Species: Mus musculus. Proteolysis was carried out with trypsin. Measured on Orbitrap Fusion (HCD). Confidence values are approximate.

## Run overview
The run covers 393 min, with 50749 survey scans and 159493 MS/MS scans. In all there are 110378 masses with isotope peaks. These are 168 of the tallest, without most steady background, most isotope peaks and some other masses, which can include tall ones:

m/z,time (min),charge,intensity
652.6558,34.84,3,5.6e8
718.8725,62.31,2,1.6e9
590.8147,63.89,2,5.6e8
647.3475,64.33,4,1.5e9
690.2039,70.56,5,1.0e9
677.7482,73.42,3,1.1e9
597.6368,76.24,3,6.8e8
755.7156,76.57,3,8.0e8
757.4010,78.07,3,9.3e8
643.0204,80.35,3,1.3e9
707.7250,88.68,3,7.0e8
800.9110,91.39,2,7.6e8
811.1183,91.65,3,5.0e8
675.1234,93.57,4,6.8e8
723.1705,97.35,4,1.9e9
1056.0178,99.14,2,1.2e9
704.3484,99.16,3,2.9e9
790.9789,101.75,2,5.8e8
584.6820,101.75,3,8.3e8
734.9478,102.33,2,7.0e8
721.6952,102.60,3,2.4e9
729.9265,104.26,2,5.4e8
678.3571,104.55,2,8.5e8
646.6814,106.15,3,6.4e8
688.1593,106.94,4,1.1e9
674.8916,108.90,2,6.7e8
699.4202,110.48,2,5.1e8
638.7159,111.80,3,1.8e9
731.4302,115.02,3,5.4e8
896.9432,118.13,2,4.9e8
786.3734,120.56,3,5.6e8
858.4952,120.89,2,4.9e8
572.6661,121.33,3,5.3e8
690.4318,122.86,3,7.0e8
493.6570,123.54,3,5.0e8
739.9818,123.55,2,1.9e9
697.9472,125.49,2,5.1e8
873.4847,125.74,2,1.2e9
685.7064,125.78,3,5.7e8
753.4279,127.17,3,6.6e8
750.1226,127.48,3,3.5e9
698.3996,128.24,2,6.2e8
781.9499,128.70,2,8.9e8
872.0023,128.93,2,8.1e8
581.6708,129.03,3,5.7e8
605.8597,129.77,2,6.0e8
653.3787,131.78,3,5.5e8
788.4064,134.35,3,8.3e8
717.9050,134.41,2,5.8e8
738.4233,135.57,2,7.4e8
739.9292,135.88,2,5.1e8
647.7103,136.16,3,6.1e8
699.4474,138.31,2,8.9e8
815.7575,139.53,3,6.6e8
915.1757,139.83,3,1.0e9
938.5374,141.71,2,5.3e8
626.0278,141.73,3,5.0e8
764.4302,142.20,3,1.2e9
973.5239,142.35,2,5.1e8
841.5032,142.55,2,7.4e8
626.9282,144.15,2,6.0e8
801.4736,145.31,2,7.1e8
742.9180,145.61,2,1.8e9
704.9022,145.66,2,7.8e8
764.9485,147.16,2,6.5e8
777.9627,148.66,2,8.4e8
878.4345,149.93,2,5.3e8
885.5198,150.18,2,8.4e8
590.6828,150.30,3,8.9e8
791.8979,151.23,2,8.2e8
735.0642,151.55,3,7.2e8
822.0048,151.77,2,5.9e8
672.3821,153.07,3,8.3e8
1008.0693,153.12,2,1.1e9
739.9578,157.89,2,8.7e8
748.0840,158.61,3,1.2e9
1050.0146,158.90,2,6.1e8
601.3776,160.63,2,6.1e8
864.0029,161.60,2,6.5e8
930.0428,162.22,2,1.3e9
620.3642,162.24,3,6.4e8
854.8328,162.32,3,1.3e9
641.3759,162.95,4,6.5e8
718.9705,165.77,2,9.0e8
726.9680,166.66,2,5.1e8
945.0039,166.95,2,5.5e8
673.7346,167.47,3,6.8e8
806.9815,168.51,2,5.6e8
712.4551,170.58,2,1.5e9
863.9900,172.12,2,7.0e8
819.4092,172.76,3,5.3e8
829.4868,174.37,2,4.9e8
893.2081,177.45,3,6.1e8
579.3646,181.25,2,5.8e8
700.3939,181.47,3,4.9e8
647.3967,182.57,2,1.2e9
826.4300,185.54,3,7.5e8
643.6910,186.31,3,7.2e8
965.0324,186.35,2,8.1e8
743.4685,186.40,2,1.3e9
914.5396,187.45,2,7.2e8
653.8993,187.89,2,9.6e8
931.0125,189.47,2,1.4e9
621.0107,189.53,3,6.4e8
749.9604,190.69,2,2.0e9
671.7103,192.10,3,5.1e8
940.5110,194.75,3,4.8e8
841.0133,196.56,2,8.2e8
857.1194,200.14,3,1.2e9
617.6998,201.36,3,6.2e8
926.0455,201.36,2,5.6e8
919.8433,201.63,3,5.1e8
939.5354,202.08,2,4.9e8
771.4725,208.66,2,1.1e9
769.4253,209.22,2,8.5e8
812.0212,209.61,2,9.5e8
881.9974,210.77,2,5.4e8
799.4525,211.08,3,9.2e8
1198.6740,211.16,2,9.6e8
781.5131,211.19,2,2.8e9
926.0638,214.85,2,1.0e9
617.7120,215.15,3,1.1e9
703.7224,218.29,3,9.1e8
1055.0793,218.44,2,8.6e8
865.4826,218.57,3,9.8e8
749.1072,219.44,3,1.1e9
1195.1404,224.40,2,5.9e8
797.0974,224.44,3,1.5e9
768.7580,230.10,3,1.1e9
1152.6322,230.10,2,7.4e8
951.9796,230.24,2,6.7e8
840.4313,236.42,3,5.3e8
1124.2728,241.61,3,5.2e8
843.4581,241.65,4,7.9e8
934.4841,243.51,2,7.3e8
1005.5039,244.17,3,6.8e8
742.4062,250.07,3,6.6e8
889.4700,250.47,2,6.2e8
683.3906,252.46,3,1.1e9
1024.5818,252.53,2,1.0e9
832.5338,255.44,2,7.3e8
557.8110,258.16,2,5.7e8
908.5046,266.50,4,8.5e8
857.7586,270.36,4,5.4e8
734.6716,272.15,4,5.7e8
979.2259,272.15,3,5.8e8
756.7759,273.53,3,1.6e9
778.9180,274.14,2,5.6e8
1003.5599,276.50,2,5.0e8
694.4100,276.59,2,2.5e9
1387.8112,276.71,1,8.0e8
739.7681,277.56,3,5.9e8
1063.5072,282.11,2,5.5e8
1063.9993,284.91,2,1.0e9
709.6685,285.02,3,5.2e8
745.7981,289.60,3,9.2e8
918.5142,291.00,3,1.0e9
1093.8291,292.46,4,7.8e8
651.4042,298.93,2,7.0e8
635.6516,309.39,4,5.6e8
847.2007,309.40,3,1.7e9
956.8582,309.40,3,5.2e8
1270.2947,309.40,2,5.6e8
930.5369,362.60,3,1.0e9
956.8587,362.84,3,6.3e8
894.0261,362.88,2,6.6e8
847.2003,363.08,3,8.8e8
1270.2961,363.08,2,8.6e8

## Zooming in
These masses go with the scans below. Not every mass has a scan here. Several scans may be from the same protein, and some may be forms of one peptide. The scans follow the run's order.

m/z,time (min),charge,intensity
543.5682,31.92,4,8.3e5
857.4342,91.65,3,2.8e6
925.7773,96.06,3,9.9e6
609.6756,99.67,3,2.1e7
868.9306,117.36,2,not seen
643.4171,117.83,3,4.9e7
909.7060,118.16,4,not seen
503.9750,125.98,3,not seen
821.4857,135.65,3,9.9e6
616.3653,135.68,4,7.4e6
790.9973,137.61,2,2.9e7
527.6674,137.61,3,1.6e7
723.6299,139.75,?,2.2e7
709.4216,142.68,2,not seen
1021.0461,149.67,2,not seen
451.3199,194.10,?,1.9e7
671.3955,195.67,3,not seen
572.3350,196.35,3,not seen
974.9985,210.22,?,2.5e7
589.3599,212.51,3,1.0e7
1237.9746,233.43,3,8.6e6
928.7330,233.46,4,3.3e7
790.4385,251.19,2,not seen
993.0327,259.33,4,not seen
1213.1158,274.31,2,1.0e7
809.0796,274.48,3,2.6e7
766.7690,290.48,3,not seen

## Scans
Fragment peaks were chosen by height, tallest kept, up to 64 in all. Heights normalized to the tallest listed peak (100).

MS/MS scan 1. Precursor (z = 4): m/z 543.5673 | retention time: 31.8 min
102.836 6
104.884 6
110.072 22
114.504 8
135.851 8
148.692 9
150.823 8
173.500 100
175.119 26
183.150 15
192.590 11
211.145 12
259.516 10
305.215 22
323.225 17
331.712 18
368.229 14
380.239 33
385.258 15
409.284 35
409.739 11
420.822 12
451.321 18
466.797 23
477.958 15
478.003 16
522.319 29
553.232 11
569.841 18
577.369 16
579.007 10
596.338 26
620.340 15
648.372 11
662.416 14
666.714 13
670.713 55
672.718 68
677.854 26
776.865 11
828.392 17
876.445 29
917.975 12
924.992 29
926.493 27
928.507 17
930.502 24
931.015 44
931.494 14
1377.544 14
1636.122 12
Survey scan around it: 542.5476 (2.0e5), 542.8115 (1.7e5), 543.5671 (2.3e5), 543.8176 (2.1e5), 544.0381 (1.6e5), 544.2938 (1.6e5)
Fragment annotation: 175.119 y1; 305.215 whole tag; 368.229 y3-NH3; 385.258 y3; 409.284 y4++; 466.797 y5++; 596.338 b7+++; 620.340 b5++; 677.854 b6++
Proposed peptides:
- (tmtpro)-EEEK(tmtpro)DDK(tmtpro)PIR: moderate, 65%

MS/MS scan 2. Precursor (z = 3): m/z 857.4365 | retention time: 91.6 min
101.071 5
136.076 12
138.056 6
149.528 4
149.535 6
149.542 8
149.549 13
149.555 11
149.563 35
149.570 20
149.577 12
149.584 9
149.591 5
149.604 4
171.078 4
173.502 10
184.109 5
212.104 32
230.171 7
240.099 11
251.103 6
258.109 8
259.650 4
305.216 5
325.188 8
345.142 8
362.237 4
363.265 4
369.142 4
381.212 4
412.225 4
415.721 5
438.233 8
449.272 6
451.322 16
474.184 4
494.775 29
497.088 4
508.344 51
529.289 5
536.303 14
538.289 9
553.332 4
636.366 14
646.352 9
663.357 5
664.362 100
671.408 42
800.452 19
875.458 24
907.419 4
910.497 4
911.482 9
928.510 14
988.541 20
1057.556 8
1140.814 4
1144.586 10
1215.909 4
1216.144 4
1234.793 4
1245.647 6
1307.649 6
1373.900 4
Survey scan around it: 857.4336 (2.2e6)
Fragment annotation: 101.071 imm(Q); 136.076 imm(Y); 184.109 internal PN-CO; 212.104 internal PN; 240.099 internal EQ-H2O; 251.103 internal SY; 258.109 internal EQ; 305.216 whole tag; 325.188 internal PNL; 345.142 internal SEQ; 362.237 b1; 449.272 b2; 451.322 y1; 474.184 internal SEQE; 508.344 y2; 536.303 b3; 636.366 a4; 646.352 b4-H2O; 664.362 b4; 671.408 y3; 800.452 y4; 875.458 b6; 910.497 y5-H2O; 911.482 y5-NH3; 928.510 y5; 988.541 b7; 1057.556 y6; 1144.586 y7; 1245.647 b10-H2O; 1307.649 y8
Proposed peptides:
- (tmtpro)-GSSQPNLSTSYSEQEYGK(tmtpro): very high, 99%

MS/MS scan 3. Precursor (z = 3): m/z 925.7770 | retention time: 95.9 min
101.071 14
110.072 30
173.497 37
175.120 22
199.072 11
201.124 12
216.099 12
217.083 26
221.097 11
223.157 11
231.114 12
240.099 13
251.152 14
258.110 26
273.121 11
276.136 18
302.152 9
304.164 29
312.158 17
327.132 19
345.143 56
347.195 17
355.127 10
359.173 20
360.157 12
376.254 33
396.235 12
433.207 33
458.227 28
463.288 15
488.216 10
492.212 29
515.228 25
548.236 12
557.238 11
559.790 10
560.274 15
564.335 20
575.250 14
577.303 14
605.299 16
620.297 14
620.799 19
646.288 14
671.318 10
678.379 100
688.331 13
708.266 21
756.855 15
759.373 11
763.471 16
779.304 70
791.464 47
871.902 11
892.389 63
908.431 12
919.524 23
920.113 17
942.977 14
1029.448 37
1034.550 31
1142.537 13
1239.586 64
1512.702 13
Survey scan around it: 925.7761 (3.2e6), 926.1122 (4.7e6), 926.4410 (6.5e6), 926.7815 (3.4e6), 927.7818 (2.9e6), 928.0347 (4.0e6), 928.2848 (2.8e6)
Fragment annotation: 101.071 imm(Q); 110.072 imm(H); 175.120 y1; 199.072 internal DT-H2O; 216.099 internal TN; 217.083 internal DT; 223.157 internal LH-CO; 251.152 internal LH; 273.121 internal GNT; 304.164 y2; 327.132 internal QDT-H2O; 345.143 internal QDT; 376.254 b1; 433.207 y3; 458.227 internal IQDT; 463.288 b2; 515.228 y8++; 548.236 y4; 564.335 b3; 620.297 y10++; 620.799 y10++ 13C; 678.379 b4; 708.266 y5; 763.471 a5; 779.304 y6; 791.464 b5; 892.389 y7; 919.524 b6; 920.113 parent-NH3+++; 1029.448 y8; 1034.550 b7; 1142.537 y9; 1239.586 y10
Proposed peptides:
- (tmtpro)-ASTNIQDTEGNTPLHLAC(cam)DEER: very high, 99%

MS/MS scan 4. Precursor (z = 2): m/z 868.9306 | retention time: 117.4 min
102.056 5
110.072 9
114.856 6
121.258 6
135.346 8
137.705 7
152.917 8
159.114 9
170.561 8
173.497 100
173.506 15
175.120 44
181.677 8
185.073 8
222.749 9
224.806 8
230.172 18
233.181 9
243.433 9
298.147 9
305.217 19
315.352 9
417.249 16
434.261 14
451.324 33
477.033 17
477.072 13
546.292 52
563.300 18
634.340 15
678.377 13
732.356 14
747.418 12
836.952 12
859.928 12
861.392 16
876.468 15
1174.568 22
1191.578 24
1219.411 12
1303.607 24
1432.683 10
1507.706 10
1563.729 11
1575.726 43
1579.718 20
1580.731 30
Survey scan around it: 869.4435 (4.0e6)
Fragment annotation: 102.056 imm(E); 175.120 y1; 305.217 whole tag; 417.249 y3; 434.261 b1; 546.292 y4; 563.300 b2; 634.340 b3; 732.356 y6; 747.418 b4; 859.928 parent-H2O++; 861.392 y7; 876.468 b5; 1174.568 y10; 1191.578 b8; 1303.607 y11
Proposed peptides:
- (tmtpro)-EEALEEADELER: very high, 99%

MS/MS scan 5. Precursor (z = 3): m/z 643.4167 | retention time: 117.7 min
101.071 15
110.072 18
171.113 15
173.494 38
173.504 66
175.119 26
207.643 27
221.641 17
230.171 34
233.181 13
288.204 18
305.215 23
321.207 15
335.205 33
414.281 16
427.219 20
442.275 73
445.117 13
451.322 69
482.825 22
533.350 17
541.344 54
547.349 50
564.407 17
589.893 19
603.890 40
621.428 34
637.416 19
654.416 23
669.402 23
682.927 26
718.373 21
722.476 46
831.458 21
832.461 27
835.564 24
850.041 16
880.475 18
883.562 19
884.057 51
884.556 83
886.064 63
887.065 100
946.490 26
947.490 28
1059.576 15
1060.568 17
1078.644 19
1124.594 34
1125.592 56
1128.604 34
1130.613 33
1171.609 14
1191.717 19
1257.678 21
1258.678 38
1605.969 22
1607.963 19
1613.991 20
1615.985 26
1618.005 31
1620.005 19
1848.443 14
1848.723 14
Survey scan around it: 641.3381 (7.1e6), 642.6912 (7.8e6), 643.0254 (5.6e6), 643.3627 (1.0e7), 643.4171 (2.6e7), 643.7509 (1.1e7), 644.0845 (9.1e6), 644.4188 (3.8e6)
Fragment annotation: 305.215 whole tag; 451.322 y1; 482.825 b3++; 547.349 b4++; 564.407 y2; 603.890 b5++; 621.428 y3; 637.416 parent-H2O+++; 654.416 b6++; 682.927 b7++; 722.476 y4; 835.564 y5; 1078.644 y7
Proposed peptides:
- (tmtpro)-K(tmtpro)INELTGIK(tmtpro): very high, 99%
Apparently also in the isolation window: (tmtpro)-HVQPTLDLTEAELR, 3+, precursor 642.69. Ions: 175.119 y1; 288.204 y2; 541.344 b2; 669.402 b3; 718.373 y6; 831.458 y7; 946.490 y8; 1059.576 y9; 1257.678 y11

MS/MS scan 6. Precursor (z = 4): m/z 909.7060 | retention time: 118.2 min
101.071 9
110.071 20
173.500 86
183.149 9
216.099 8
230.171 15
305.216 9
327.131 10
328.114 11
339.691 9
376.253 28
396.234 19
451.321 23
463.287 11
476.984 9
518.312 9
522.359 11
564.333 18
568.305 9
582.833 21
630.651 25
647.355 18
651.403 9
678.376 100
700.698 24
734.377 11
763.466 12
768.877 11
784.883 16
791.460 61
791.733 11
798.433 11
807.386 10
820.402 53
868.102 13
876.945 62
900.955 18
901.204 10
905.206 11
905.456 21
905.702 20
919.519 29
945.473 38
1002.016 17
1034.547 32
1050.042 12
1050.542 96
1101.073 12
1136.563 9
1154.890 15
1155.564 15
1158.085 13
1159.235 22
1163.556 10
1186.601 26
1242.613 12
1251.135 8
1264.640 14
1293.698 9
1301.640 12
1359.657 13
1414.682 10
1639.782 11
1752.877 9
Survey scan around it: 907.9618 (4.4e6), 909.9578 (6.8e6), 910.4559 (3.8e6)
Against scan 3, this peptide measures about 860.49 Da heavier. The peaks in common include that scan's b1, b2, b3, b4, b5, b6 and b7. Moved by the same mass, divided by the ion's charge: scan 3's y3 to 1293.698 (y8 here), y6 to 1639.782 (y11 here), y7 to 1752.877 (y12 here), y8++ to 945.473 (y13++ here), y10++ to 1050.542 (y15++ here).
Fragment annotation: 101.071 imm(Q); 110.071 imm(H); 216.099 internal TN; 305.216 whole tag; 376.253 b1; 451.321 y1; 463.287 b2; 518.312 y6++; 522.359 y2; 564.333 b3; 582.833 y7++; 630.651 y13+++; 647.355 y8++; 651.403 y3; 678.376 b4; 700.698 y15+++; 734.377 y16+++; 763.466 a5; 768.877 y24++++; 784.883 y10++; 791.460 b5; 820.402 y11++; 868.102 y20+++; 876.945 y12++; 905.206 parent-H2O++++; 905.456 parent-NH3++++; 905.702 parent-NH3++++ 13C; 919.519 b6; 945.473 y13++; 1002.016 y14++; 1034.547 b7; 1050.542 y15++; 1101.073 y16++; 1158.085 y17++; 1163.556 b19-NH3++; 1186.601 y18++; 1242.613 y19-NH3++; 1264.640 b9; 1293.698 y8; 1301.640 y20++; 1414.682 y22-NH3++; 1639.782 y11; 1752.877 y12
Proposed peptides:
- (tmtpro)-ASTNIQDTEGNTPLHLAC(cam)DEERVEEAK(tmtpro): very high, 99%

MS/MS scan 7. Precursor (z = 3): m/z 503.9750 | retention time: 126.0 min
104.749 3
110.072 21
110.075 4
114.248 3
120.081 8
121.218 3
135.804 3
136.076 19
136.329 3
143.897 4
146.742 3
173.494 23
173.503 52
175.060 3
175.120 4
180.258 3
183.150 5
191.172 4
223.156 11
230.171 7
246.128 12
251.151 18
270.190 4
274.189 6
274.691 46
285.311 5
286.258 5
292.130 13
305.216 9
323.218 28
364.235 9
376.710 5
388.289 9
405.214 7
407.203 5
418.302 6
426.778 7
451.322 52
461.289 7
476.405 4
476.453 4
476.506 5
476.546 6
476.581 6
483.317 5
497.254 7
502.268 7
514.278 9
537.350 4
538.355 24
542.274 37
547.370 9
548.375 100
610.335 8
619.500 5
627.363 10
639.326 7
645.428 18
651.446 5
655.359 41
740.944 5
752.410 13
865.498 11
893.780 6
Fragment annotation: 110.072 imm(H); 136.076 imm(Y); 223.156 internal IH-CO; 251.151 internal IH; 274.691 y2++; 292.130 b2; 305.216 whole tag; 323.218 y3++; 364.235 internal IHI; 376.710 b6++; 405.214 b3; 451.322 y1; 461.289 internal IHIP; 514.278 a4; 542.274 b4; 548.375 y2; 627.363 a5; 645.428 y3; 655.359 b5; 752.410 b6; 865.498 b7
Proposed peptides:
- YQIHIPLPPK(tmtpro): very high, 99%

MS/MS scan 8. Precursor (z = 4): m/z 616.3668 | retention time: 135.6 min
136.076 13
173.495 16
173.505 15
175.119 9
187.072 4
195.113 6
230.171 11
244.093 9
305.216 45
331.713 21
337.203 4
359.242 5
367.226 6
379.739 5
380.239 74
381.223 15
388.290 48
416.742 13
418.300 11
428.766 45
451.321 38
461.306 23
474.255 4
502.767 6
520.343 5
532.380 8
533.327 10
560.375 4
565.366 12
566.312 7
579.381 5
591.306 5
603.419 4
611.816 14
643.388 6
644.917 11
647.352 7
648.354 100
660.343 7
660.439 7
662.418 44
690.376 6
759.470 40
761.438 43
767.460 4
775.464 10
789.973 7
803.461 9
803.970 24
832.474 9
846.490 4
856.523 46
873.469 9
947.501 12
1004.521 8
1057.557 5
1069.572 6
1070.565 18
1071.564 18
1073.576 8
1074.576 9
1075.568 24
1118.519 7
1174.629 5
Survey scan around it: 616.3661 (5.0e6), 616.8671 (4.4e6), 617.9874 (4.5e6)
Fragment annotation: 187.072 internal AD; 195.113 internal PP; 244.093 internal ADG; 305.216 whole tag; 331.713 y3++; 380.239 y4++; 418.300 b1; 428.766 y5++; 451.321 y1; 532.380 internal VK(tmtpro); 533.327 b2; 565.366 y2; 603.419 internal AVK(tmtpro); 644.917 y6++; 648.354 b3; 660.439 internal GAVK(tmtpro); 662.418 y3; 759.470 y4; 761.438 b4; 803.970 b10++; 832.474 b5; 856.523 y5; 947.501 b6; 1004.521 b7; 1057.557 b8-H2O; 1075.568 b8; 1174.629 b9
Proposed peptides:
- (tmtpro)-IDDIADGAVK(tmtpro)PPPNK(tmtpro): very high, 99%

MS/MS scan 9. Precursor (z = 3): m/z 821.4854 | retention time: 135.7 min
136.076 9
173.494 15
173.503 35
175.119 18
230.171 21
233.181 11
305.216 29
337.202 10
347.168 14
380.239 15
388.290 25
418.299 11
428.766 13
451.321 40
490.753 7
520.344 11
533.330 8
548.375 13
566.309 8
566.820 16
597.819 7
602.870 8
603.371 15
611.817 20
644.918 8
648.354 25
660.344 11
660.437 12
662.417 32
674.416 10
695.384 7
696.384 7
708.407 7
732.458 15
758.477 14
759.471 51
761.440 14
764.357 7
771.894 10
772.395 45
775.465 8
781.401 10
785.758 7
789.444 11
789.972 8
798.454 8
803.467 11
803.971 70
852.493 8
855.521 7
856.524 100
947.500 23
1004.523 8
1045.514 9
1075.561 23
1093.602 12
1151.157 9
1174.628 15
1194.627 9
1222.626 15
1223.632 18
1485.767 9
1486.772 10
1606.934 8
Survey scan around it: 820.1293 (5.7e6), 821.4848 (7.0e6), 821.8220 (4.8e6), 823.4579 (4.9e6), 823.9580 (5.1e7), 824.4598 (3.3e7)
The same neutral mass as scan 8, in a different charge state and at about the same time. Recurring here: that scan's b10++, y1, y3, y4, y4++, y5, y5++ and y6++.
Fragment annotation: 305.216 whole tag; 380.239 y4++; 418.299 b1; 428.766 y5++; 451.321 y1; 533.330 b2; 644.918 y6++; 648.354 b3; 660.437 internal GAVK(tmtpro); 662.417 y3; 758.477 y9++; 759.471 y4; 761.440 b4; 803.971 b10++; 852.493 b11++; 856.524 y5; 947.500 b6; 1004.523 b7; 1075.561 b8; 1174.628 b9; 1606.934 b10
Proposed peptides:
- (tmtpro)-IDDIADGAVK(tmtpro)PPPNK(tmtpro): very high, 99%

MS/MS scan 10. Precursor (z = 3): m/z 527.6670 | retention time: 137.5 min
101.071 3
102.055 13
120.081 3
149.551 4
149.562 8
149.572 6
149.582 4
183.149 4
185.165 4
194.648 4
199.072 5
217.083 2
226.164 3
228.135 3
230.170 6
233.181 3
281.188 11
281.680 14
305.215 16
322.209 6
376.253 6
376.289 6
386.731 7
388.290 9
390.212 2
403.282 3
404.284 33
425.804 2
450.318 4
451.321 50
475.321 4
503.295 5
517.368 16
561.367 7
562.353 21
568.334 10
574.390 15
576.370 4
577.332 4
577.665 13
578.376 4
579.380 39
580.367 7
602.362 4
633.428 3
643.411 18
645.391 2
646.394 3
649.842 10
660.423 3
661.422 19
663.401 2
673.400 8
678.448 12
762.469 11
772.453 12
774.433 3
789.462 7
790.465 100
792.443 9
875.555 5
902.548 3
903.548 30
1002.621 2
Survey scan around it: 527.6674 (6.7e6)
Fragment annotation: 101.071 imm(Q); 102.055 imm(E); 199.072 internal SE-H2O; 217.083 internal SE; 226.164 y1++; 228.135 internal VQ; 281.680 y2-NH3++; 305.215 whole tag; 376.289 a1; 404.284 b1; 451.321 y1; 517.368 b2; 561.367 y2-H2O; 562.353 y2-NH3; 574.390 b3; 579.380 y2; 633.428 a4; 643.411 b4-H2O; 661.422 b4; 678.448 y3; 762.469 a5; 772.453 b5-H2O; 790.465 b5; 875.555 a6; 903.548 b6; 1002.621 b7
Proposed peptides:
- (tmtpro)-VIGSELVQK(tmtpro): very high, 99%
Apparently also in the isolation window: (tmtpro)-AVTSEIAVLQSR, 3+, precursor 526.64. Ions: 390.212 y3; 475.321 b2; 503.295 y4; 576.370 b3; 602.362 y5; 663.401 b4; 673.400 y6; 792.443 b5

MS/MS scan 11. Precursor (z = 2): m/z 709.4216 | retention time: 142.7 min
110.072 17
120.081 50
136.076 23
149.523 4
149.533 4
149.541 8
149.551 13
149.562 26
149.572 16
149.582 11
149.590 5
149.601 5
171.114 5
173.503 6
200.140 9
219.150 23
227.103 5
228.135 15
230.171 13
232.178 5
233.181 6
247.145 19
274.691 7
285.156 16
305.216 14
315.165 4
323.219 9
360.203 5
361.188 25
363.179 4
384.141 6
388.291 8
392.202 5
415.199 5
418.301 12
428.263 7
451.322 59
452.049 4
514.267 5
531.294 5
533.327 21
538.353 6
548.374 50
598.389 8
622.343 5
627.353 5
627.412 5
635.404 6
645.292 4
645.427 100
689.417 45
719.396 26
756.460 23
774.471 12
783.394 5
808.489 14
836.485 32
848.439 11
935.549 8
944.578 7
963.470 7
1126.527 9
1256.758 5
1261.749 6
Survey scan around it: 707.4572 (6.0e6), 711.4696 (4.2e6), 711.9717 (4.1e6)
Fragment annotation: 120.081 imm(F); 171.114 internal LG; 200.140 internal NL-CO; 219.150 a2; 227.103 internal EP; 228.135 internal NL; 247.145 b2; 285.156 internal NLG; 305.216 whole tag; 361.188 b3; 451.322 y1; 514.267 b5-NH3; 531.294 b5; 548.374 y2; 627.353 b6-NH3; 645.427 y3; 756.460 y4-H2O; 774.471 y4; 944.578 y6
Proposed peptides:
- FVNLGIEPPK(tmtpro): very high, 99%

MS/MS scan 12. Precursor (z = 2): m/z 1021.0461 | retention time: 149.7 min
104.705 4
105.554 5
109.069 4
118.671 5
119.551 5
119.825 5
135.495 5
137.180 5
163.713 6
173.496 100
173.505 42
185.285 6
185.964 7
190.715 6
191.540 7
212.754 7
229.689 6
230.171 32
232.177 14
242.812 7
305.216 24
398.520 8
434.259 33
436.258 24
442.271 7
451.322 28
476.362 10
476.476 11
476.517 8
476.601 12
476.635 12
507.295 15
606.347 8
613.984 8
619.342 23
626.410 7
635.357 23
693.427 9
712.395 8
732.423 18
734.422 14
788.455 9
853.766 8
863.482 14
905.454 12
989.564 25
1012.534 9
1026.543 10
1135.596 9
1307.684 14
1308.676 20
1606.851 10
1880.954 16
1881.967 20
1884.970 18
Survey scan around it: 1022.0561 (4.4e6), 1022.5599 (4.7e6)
Fragment annotation: 305.216 whole tag; 436.258 b1; 507.295 b2; 635.357 b3; 734.422 b4; 905.454 y8-NH3; 1012.534 parent-NH3++; 1135.596 y11; 1307.684 y13; 1308.676 y13 13C
Proposed peptides:
- (tmtpro)-MAQVATGVGSNQITFGR: high, 90%

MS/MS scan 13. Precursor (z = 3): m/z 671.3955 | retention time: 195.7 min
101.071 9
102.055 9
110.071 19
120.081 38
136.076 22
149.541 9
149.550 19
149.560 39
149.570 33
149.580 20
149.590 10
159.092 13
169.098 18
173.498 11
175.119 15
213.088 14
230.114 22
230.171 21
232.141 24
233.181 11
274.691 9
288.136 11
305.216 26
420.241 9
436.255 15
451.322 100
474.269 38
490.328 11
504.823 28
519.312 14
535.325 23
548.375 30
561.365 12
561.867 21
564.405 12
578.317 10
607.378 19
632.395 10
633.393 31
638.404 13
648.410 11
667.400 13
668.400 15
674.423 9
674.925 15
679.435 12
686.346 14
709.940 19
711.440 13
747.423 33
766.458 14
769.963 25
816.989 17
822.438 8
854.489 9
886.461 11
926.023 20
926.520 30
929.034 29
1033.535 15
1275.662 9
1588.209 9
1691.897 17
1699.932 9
Fragment annotation: 102.055 imm(E); 120.081 imm(F); 175.119 y1; 232.141 y2; 305.216 whole tag; 474.269 y4; 490.328 b3++; 607.378 b5++; 686.346 y6; 769.963 b8++; 886.461 y8; 1033.535 y9; 1275.662 y11
Proposed peptides:
- (tmtpro)-K(tmtpro)IEFSLPDLEGR: very high, 99%

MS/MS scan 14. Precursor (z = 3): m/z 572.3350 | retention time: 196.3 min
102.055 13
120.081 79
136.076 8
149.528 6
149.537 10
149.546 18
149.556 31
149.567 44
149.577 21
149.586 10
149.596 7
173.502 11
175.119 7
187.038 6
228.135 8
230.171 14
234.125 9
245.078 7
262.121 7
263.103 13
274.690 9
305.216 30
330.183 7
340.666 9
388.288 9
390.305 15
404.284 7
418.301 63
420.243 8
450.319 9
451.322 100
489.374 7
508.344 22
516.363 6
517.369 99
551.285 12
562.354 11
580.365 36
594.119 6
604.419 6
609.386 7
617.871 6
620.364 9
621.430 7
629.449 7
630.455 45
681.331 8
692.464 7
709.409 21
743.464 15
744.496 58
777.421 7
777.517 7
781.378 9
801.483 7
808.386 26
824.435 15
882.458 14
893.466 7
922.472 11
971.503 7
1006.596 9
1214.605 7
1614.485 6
Fragment annotation: 102.055 imm(E); 120.081 imm(F); 228.135 internal LN; 234.125 internal NF-CO; 245.078 internal DE; 262.121 internal NF; 263.103 internal FD; 305.216 whole tag; 390.305 a1; 418.301 b1; 451.322 y1; 489.374 a2; 517.369 b2; 562.354 y2-H2O; 580.365 y2; 630.455 b3; 709.409 y3; 744.496 b4; 824.435 y4; 971.503 y5; 1006.596 b6
Proposed peptides:
- (tmtpro)-LVLNFDEEK(tmtpro): very high, 99%

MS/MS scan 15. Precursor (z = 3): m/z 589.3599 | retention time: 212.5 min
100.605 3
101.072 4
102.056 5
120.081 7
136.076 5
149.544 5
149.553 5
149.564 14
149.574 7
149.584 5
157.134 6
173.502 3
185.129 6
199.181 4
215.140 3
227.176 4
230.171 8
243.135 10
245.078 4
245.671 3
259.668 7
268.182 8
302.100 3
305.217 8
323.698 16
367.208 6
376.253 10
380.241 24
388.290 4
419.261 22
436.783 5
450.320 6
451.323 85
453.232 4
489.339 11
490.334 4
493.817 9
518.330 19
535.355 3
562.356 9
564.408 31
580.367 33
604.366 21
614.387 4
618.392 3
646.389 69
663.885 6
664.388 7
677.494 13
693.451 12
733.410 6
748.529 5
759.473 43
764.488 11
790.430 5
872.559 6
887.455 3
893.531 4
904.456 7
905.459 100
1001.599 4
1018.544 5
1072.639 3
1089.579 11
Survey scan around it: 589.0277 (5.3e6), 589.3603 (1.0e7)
Fragment annotation: 102.056 imm(E); 302.100 internal DEG; 305.217 whole tag; 376.253 b1; 451.323 y1; 489.339 b2; 564.408 y2; 604.366 b3; 677.494 y3; 733.410 b4; 748.529 y4; 790.430 b5; 887.455 b6-H2O; 905.459 b6; 1018.544 b7; 1089.579 b8
Proposed peptides:
- (tmtpro)-ALDEGDIALLK(tmtpro): high, 90%

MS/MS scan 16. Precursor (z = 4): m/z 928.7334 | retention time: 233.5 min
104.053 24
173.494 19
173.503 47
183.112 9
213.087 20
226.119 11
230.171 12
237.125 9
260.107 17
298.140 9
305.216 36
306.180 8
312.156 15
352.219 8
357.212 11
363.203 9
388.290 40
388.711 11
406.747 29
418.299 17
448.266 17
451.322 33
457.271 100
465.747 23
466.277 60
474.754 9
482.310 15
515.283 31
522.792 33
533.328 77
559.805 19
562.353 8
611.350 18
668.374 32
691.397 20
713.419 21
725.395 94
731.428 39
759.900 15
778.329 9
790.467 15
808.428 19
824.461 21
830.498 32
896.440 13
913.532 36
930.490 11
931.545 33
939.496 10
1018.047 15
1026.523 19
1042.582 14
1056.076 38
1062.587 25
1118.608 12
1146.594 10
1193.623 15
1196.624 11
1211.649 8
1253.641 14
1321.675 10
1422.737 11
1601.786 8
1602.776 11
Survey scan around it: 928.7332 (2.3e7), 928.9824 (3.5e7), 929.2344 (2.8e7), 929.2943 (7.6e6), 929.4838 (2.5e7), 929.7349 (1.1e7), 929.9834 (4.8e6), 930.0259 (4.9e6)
Fragment annotation: 104.053 imm(M); 213.087 internal DP; 260.107 internal MQ; 305.216 whole tag; 306.180 y2++; 312.156 internal PDV; 363.203 y4++; 418.299 b1; 451.322 y1; 533.328 b2; 562.353 internal EK(tmtpro); 611.350 y2; 668.374 y3; 691.397 internal EEK(tmtpro); 713.419 b4-H2O; 725.395 y4; 731.428 b4; 790.467 internal VEEK(tmtpro); 824.461 y5; 830.498 b5; 913.532 b6-H2O; 931.545 b6; 939.496 y6; 1026.523 y7; 1056.076 b13++; 1062.587 b7; 1146.594 y15++; 1193.623 b8; 1211.649 b16++; 1321.675 b9; 1601.786 y12
Proposed peptides:
- (tmtpro)-IDPTVTMMQVEEK(tmtpro)PDVTYSDVGGC(cam)K(tmtpro): very high, 99%

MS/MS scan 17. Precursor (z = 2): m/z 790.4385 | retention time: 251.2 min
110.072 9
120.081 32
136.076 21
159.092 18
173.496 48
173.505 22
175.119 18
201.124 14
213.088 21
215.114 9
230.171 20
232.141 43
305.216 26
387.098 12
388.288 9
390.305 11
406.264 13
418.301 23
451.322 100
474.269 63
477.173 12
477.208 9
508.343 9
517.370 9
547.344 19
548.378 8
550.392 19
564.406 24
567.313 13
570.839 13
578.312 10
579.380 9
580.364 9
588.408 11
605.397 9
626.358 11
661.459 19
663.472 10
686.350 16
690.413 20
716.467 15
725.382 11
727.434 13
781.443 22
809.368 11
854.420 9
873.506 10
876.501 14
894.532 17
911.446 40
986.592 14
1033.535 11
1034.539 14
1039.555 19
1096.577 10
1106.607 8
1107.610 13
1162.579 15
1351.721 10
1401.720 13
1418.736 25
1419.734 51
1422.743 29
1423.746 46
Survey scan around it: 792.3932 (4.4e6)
Compared with scan 13, this peptide measures about 432.30 Da lighter. Recurring here: that scan's y1, y2, y4, y6 and y9.
Fragment annotation: 120.081 imm(F); 175.119 y1; 215.114 y2-NH3; 232.141 y2; 305.216 whole tag; 390.305 a1; 418.301 b1; 474.269 y4; 547.344 b2; 686.350 y6; 781.443 b4; 894.532 b5; 1033.535 y9; 1034.539 y9 13C; 1106.607 b7; 1162.579 y10
Proposed peptides:
- (tmtpro)-IEFSLPDLEGR: very high, 99%

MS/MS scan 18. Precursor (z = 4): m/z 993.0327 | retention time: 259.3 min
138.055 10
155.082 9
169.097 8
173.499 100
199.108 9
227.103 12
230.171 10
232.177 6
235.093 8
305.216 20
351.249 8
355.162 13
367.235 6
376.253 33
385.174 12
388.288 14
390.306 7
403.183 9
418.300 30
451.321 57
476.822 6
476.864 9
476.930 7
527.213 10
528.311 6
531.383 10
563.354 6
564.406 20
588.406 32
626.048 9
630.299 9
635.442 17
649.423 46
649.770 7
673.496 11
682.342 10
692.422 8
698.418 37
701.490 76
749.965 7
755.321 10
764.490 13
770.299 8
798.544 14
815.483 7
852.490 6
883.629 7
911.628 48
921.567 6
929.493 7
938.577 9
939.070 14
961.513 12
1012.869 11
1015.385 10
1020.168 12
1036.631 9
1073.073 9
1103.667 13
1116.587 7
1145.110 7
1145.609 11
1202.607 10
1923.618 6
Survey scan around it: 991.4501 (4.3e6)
Fragment annotation: 305.216 whole tag; 355.162 internal PEQ; 390.306 a1; 418.300 b1; 451.321 y1; 527.213 internal PEQGD; 531.383 b2; 588.406 b3; 649.423 y3; 673.496 a4; 701.490 b4; 798.544 b5; 883.629 a6; 911.628 b6; 1020.168 y22+++; 1073.073 y13++; 1116.587 y14++; 1202.607 y16++
Proposed peptides:
- (tmtpro)-LLGLPLPEQGDQDGSQ(deam)EEEMSSLEK(tmtpro)PTK(tmtpro): low, 50%
- (tmtpro)-LLGLPLPEQGDQDGSQEEEMSSLEK(tmtpro)PTK(tmtpro) isolated at M+1: very low, 35%
Either deamidation, or the instrument picked a heavier isotope.

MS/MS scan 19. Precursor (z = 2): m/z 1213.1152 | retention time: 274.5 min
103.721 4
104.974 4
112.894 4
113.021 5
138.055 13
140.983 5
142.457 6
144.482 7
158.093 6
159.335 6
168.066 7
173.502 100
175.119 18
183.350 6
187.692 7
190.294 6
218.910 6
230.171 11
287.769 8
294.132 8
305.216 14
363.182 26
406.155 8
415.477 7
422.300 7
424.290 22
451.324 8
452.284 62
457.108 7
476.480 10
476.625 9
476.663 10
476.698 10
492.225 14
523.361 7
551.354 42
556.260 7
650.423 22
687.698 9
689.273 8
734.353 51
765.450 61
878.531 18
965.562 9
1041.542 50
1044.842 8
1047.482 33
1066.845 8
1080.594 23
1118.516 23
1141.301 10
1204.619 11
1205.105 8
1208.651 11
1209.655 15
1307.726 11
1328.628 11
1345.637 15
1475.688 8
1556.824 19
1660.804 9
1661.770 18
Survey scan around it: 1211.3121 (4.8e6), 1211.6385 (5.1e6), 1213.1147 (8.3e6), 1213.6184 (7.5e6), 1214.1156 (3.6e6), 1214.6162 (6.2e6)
Fragment annotation: 158.093 y1-NH3; 175.119 y1; 305.216 whole tag; 363.182 y3; 424.290 a1; 452.284 b1; 492.225 y4; 523.361 a2; 551.354 b2; 556.260 internal PTDIE; 650.423 b3; 734.353 y6; 765.450 b4; 878.531 b5; 965.562 b6; 1047.482 y9; 1080.594 b7; 1118.516 y10; 1208.651 b8; 1209.655 b8 13C; 1307.726 b9; 1328.628 y12-NH3; 1345.637 y12; 1660.804 y15
Proposed peptides:
- (tmtpro)-FVVDLSDQVAPTDIEEGMR: very high, 99%

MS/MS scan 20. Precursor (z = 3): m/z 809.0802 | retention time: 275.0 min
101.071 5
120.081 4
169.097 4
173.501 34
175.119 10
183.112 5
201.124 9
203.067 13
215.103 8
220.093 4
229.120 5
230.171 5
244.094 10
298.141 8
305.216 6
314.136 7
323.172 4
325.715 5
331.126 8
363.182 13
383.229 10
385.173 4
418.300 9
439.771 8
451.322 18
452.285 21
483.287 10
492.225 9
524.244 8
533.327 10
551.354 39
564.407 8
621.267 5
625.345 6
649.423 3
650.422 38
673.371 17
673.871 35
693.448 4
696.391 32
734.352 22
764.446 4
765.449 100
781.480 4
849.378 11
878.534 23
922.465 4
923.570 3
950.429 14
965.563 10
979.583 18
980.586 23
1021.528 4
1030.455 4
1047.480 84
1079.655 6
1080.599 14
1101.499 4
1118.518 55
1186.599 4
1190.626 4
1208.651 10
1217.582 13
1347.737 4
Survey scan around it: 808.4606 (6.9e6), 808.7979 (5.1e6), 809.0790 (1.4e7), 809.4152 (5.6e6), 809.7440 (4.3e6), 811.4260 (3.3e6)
The same neutral mass as scan 19, at another charge and at about the same time. Recurring here: scan 19's b7, b8, y1, y3, y4, y6, y9 and y10.
Fragment annotation: 101.071 imm(Q); 120.081 imm(F); 169.097 internal AP; 175.119 y1; 183.112 internal LS-H2O; 201.124 internal LS; 203.067 internal SD; 215.103 internal VD; 229.120 internal DL; 244.094 internal DQ; 305.216 whole tag; 314.136 internal PTD; 331.126 internal SDQ; 363.182 y3; 385.173 internal APTD; 452.285 b1; 492.225 y4; 524.244 y9++; 551.354 b2; 621.267 y5; 650.422 b3; 734.352 y6; 765.449 b4; 849.378 y7; 878.534 b5; 950.429 y8; 965.563 b6; 1030.455 y9-NH3; 1047.480 y9; 1080.599 b7; 1101.499 y10-NH3; 1118.518 y10; 1208.651 b8; 1217.582 y11
Proposed peptides:
- (tmtpro)-FVVDLSDQVAPTDIEEGMR: very high, 99%

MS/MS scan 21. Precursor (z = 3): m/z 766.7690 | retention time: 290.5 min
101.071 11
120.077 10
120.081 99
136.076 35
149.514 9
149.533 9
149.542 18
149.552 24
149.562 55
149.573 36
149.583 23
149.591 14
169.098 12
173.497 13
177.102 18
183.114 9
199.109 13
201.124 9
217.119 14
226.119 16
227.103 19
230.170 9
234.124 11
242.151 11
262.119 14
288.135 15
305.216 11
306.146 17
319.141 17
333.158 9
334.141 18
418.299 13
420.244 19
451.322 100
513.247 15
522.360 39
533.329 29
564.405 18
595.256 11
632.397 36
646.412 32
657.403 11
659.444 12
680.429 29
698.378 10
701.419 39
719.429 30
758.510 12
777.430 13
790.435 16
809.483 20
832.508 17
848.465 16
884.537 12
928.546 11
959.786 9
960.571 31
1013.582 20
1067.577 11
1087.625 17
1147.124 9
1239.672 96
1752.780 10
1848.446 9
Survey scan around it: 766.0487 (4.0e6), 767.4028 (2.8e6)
Fragment annotation: 101.071 imm(Q); 305.216 whole tag; 420.244 b1; 533.329 b2; 632.397 b3; 657.403 y6; 701.419 b4-H2O; 719.429 b4; 832.508 b5; 884.537 y8; 960.571 b6; 1013.582 y9; 1239.672 y11
Proposed peptides:
- (tmtpro)-DLVSLQVPEEQVLNAALR: very high, 99%

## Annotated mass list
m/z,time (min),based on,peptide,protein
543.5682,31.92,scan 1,(tmtpro)-EEEK(tmtpro)DDK(tmtpro)PIR (uncertain),"Psmc2, if the peptide is right"
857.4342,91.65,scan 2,(tmtpro)-GSSQPNLSTSYSEQEYGK(tmtpro),Epn2
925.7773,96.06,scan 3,(tmtpro)-ASTNIQDTEGNTPLHLAC(cam)DEER,Psmd10
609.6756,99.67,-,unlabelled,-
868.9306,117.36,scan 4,(tmtpro)-EEALEEADELER,Nol12
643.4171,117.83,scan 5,(tmtpro)-K(tmtpro)INELTGIK(tmtpro),Psmc2
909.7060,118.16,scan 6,(tmtpro)-ASTNIQDTEGNTPLHLAC(cam)DEERVEEAK(tmtpro),Psmd10
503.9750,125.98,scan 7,YQIHIPLPPK(tmtpro),Psmc2
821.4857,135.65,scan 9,(tmtpro)-IDDIADGAVK(tmtpro)PPPNK(tmtpro),Hdgfl2
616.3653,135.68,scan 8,(tmtpro)-IDDIADGAVK(tmtpro)PPPNK(tmtpro),Hdgfl2
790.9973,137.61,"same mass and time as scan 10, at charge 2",(tmtpro)-VIGSELVQK(tmtpro),Psmc2
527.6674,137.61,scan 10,(tmtpro)-VIGSELVQK(tmtpro),Psmc2
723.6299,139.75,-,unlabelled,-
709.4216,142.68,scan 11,FVNLGIEPPK(tmtpro),Psmc2
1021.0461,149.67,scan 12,(tmtpro)-MAQVATGVGSNQITFGR,Epn2
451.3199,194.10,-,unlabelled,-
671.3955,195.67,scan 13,(tmtpro)-K(tmtpro)IEFSLPDLEGR,Psmc2
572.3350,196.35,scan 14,(tmtpro)-LVLNFDEEK(tmtpro),Nol12
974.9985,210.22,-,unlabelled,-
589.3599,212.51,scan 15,(tmtpro)-ALDEGDIALLK(tmtpro),Psmc2
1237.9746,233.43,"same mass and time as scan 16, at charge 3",(tmtpro)-IDPTVTMMQVEEK(tmtpro)PDVTYSDVGGC(cam)K(tmtpro),Psmc2
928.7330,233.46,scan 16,(tmtpro)-IDPTVTMMQVEEK(tmtpro)PDVTYSDVGGC(cam)K(tmtpro),Psmc2
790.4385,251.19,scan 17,(tmtpro)-IEFSLPDLEGR,Psmc2
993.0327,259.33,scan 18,(tmtpro)-LLGLPLPEQGDQDGSQ(deam)EEEMSSLEK(tmtpro)PTK(tmtpro) (uncertain),Nol12
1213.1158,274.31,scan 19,(tmtpro)-FVVDLSDQVAPTDIEEGMR,Psmc2
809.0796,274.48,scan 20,(tmtpro)-FVVDLSDQVAPTDIEEGMR,Psmc2
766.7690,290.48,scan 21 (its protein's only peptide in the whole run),(tmtpro)-DLVSLQVPEEQVLNAALR,Ppp1r35 (rests on one peptide)

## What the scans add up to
- Scans 2 and 12: 2 peptides of Epsin-2 (Epn2, Q8CHU3). These scans cover residues 154-188 of its 595 residues.
- Scans 3 and 6: 2 peptides of 26S proteasome non-ATPase regulatory subunit 10 (Psmd10, Q9Z2X2). These scans cover residues 163-189 of its 231 residues.
- Scans 4, 14 and 18: 3 peptides of Nucleolar protein 12 (Nol12, Q8BG17). These scans cover residues 19-27, 77-88 and 121-148 of its 217 residues.
- Scans 5, 7, 10, 11, 13, 15, 16, 17, 19 and 20: 9 peptides of 26S proteasome regulatory subunit 7 (Psmc2, P46471). These scans cover residues 24-34, 58-66, 121-139, 147-181, 201-210, 240-248 and 340-351 of its 433 residues. Scan 1 may belong here too.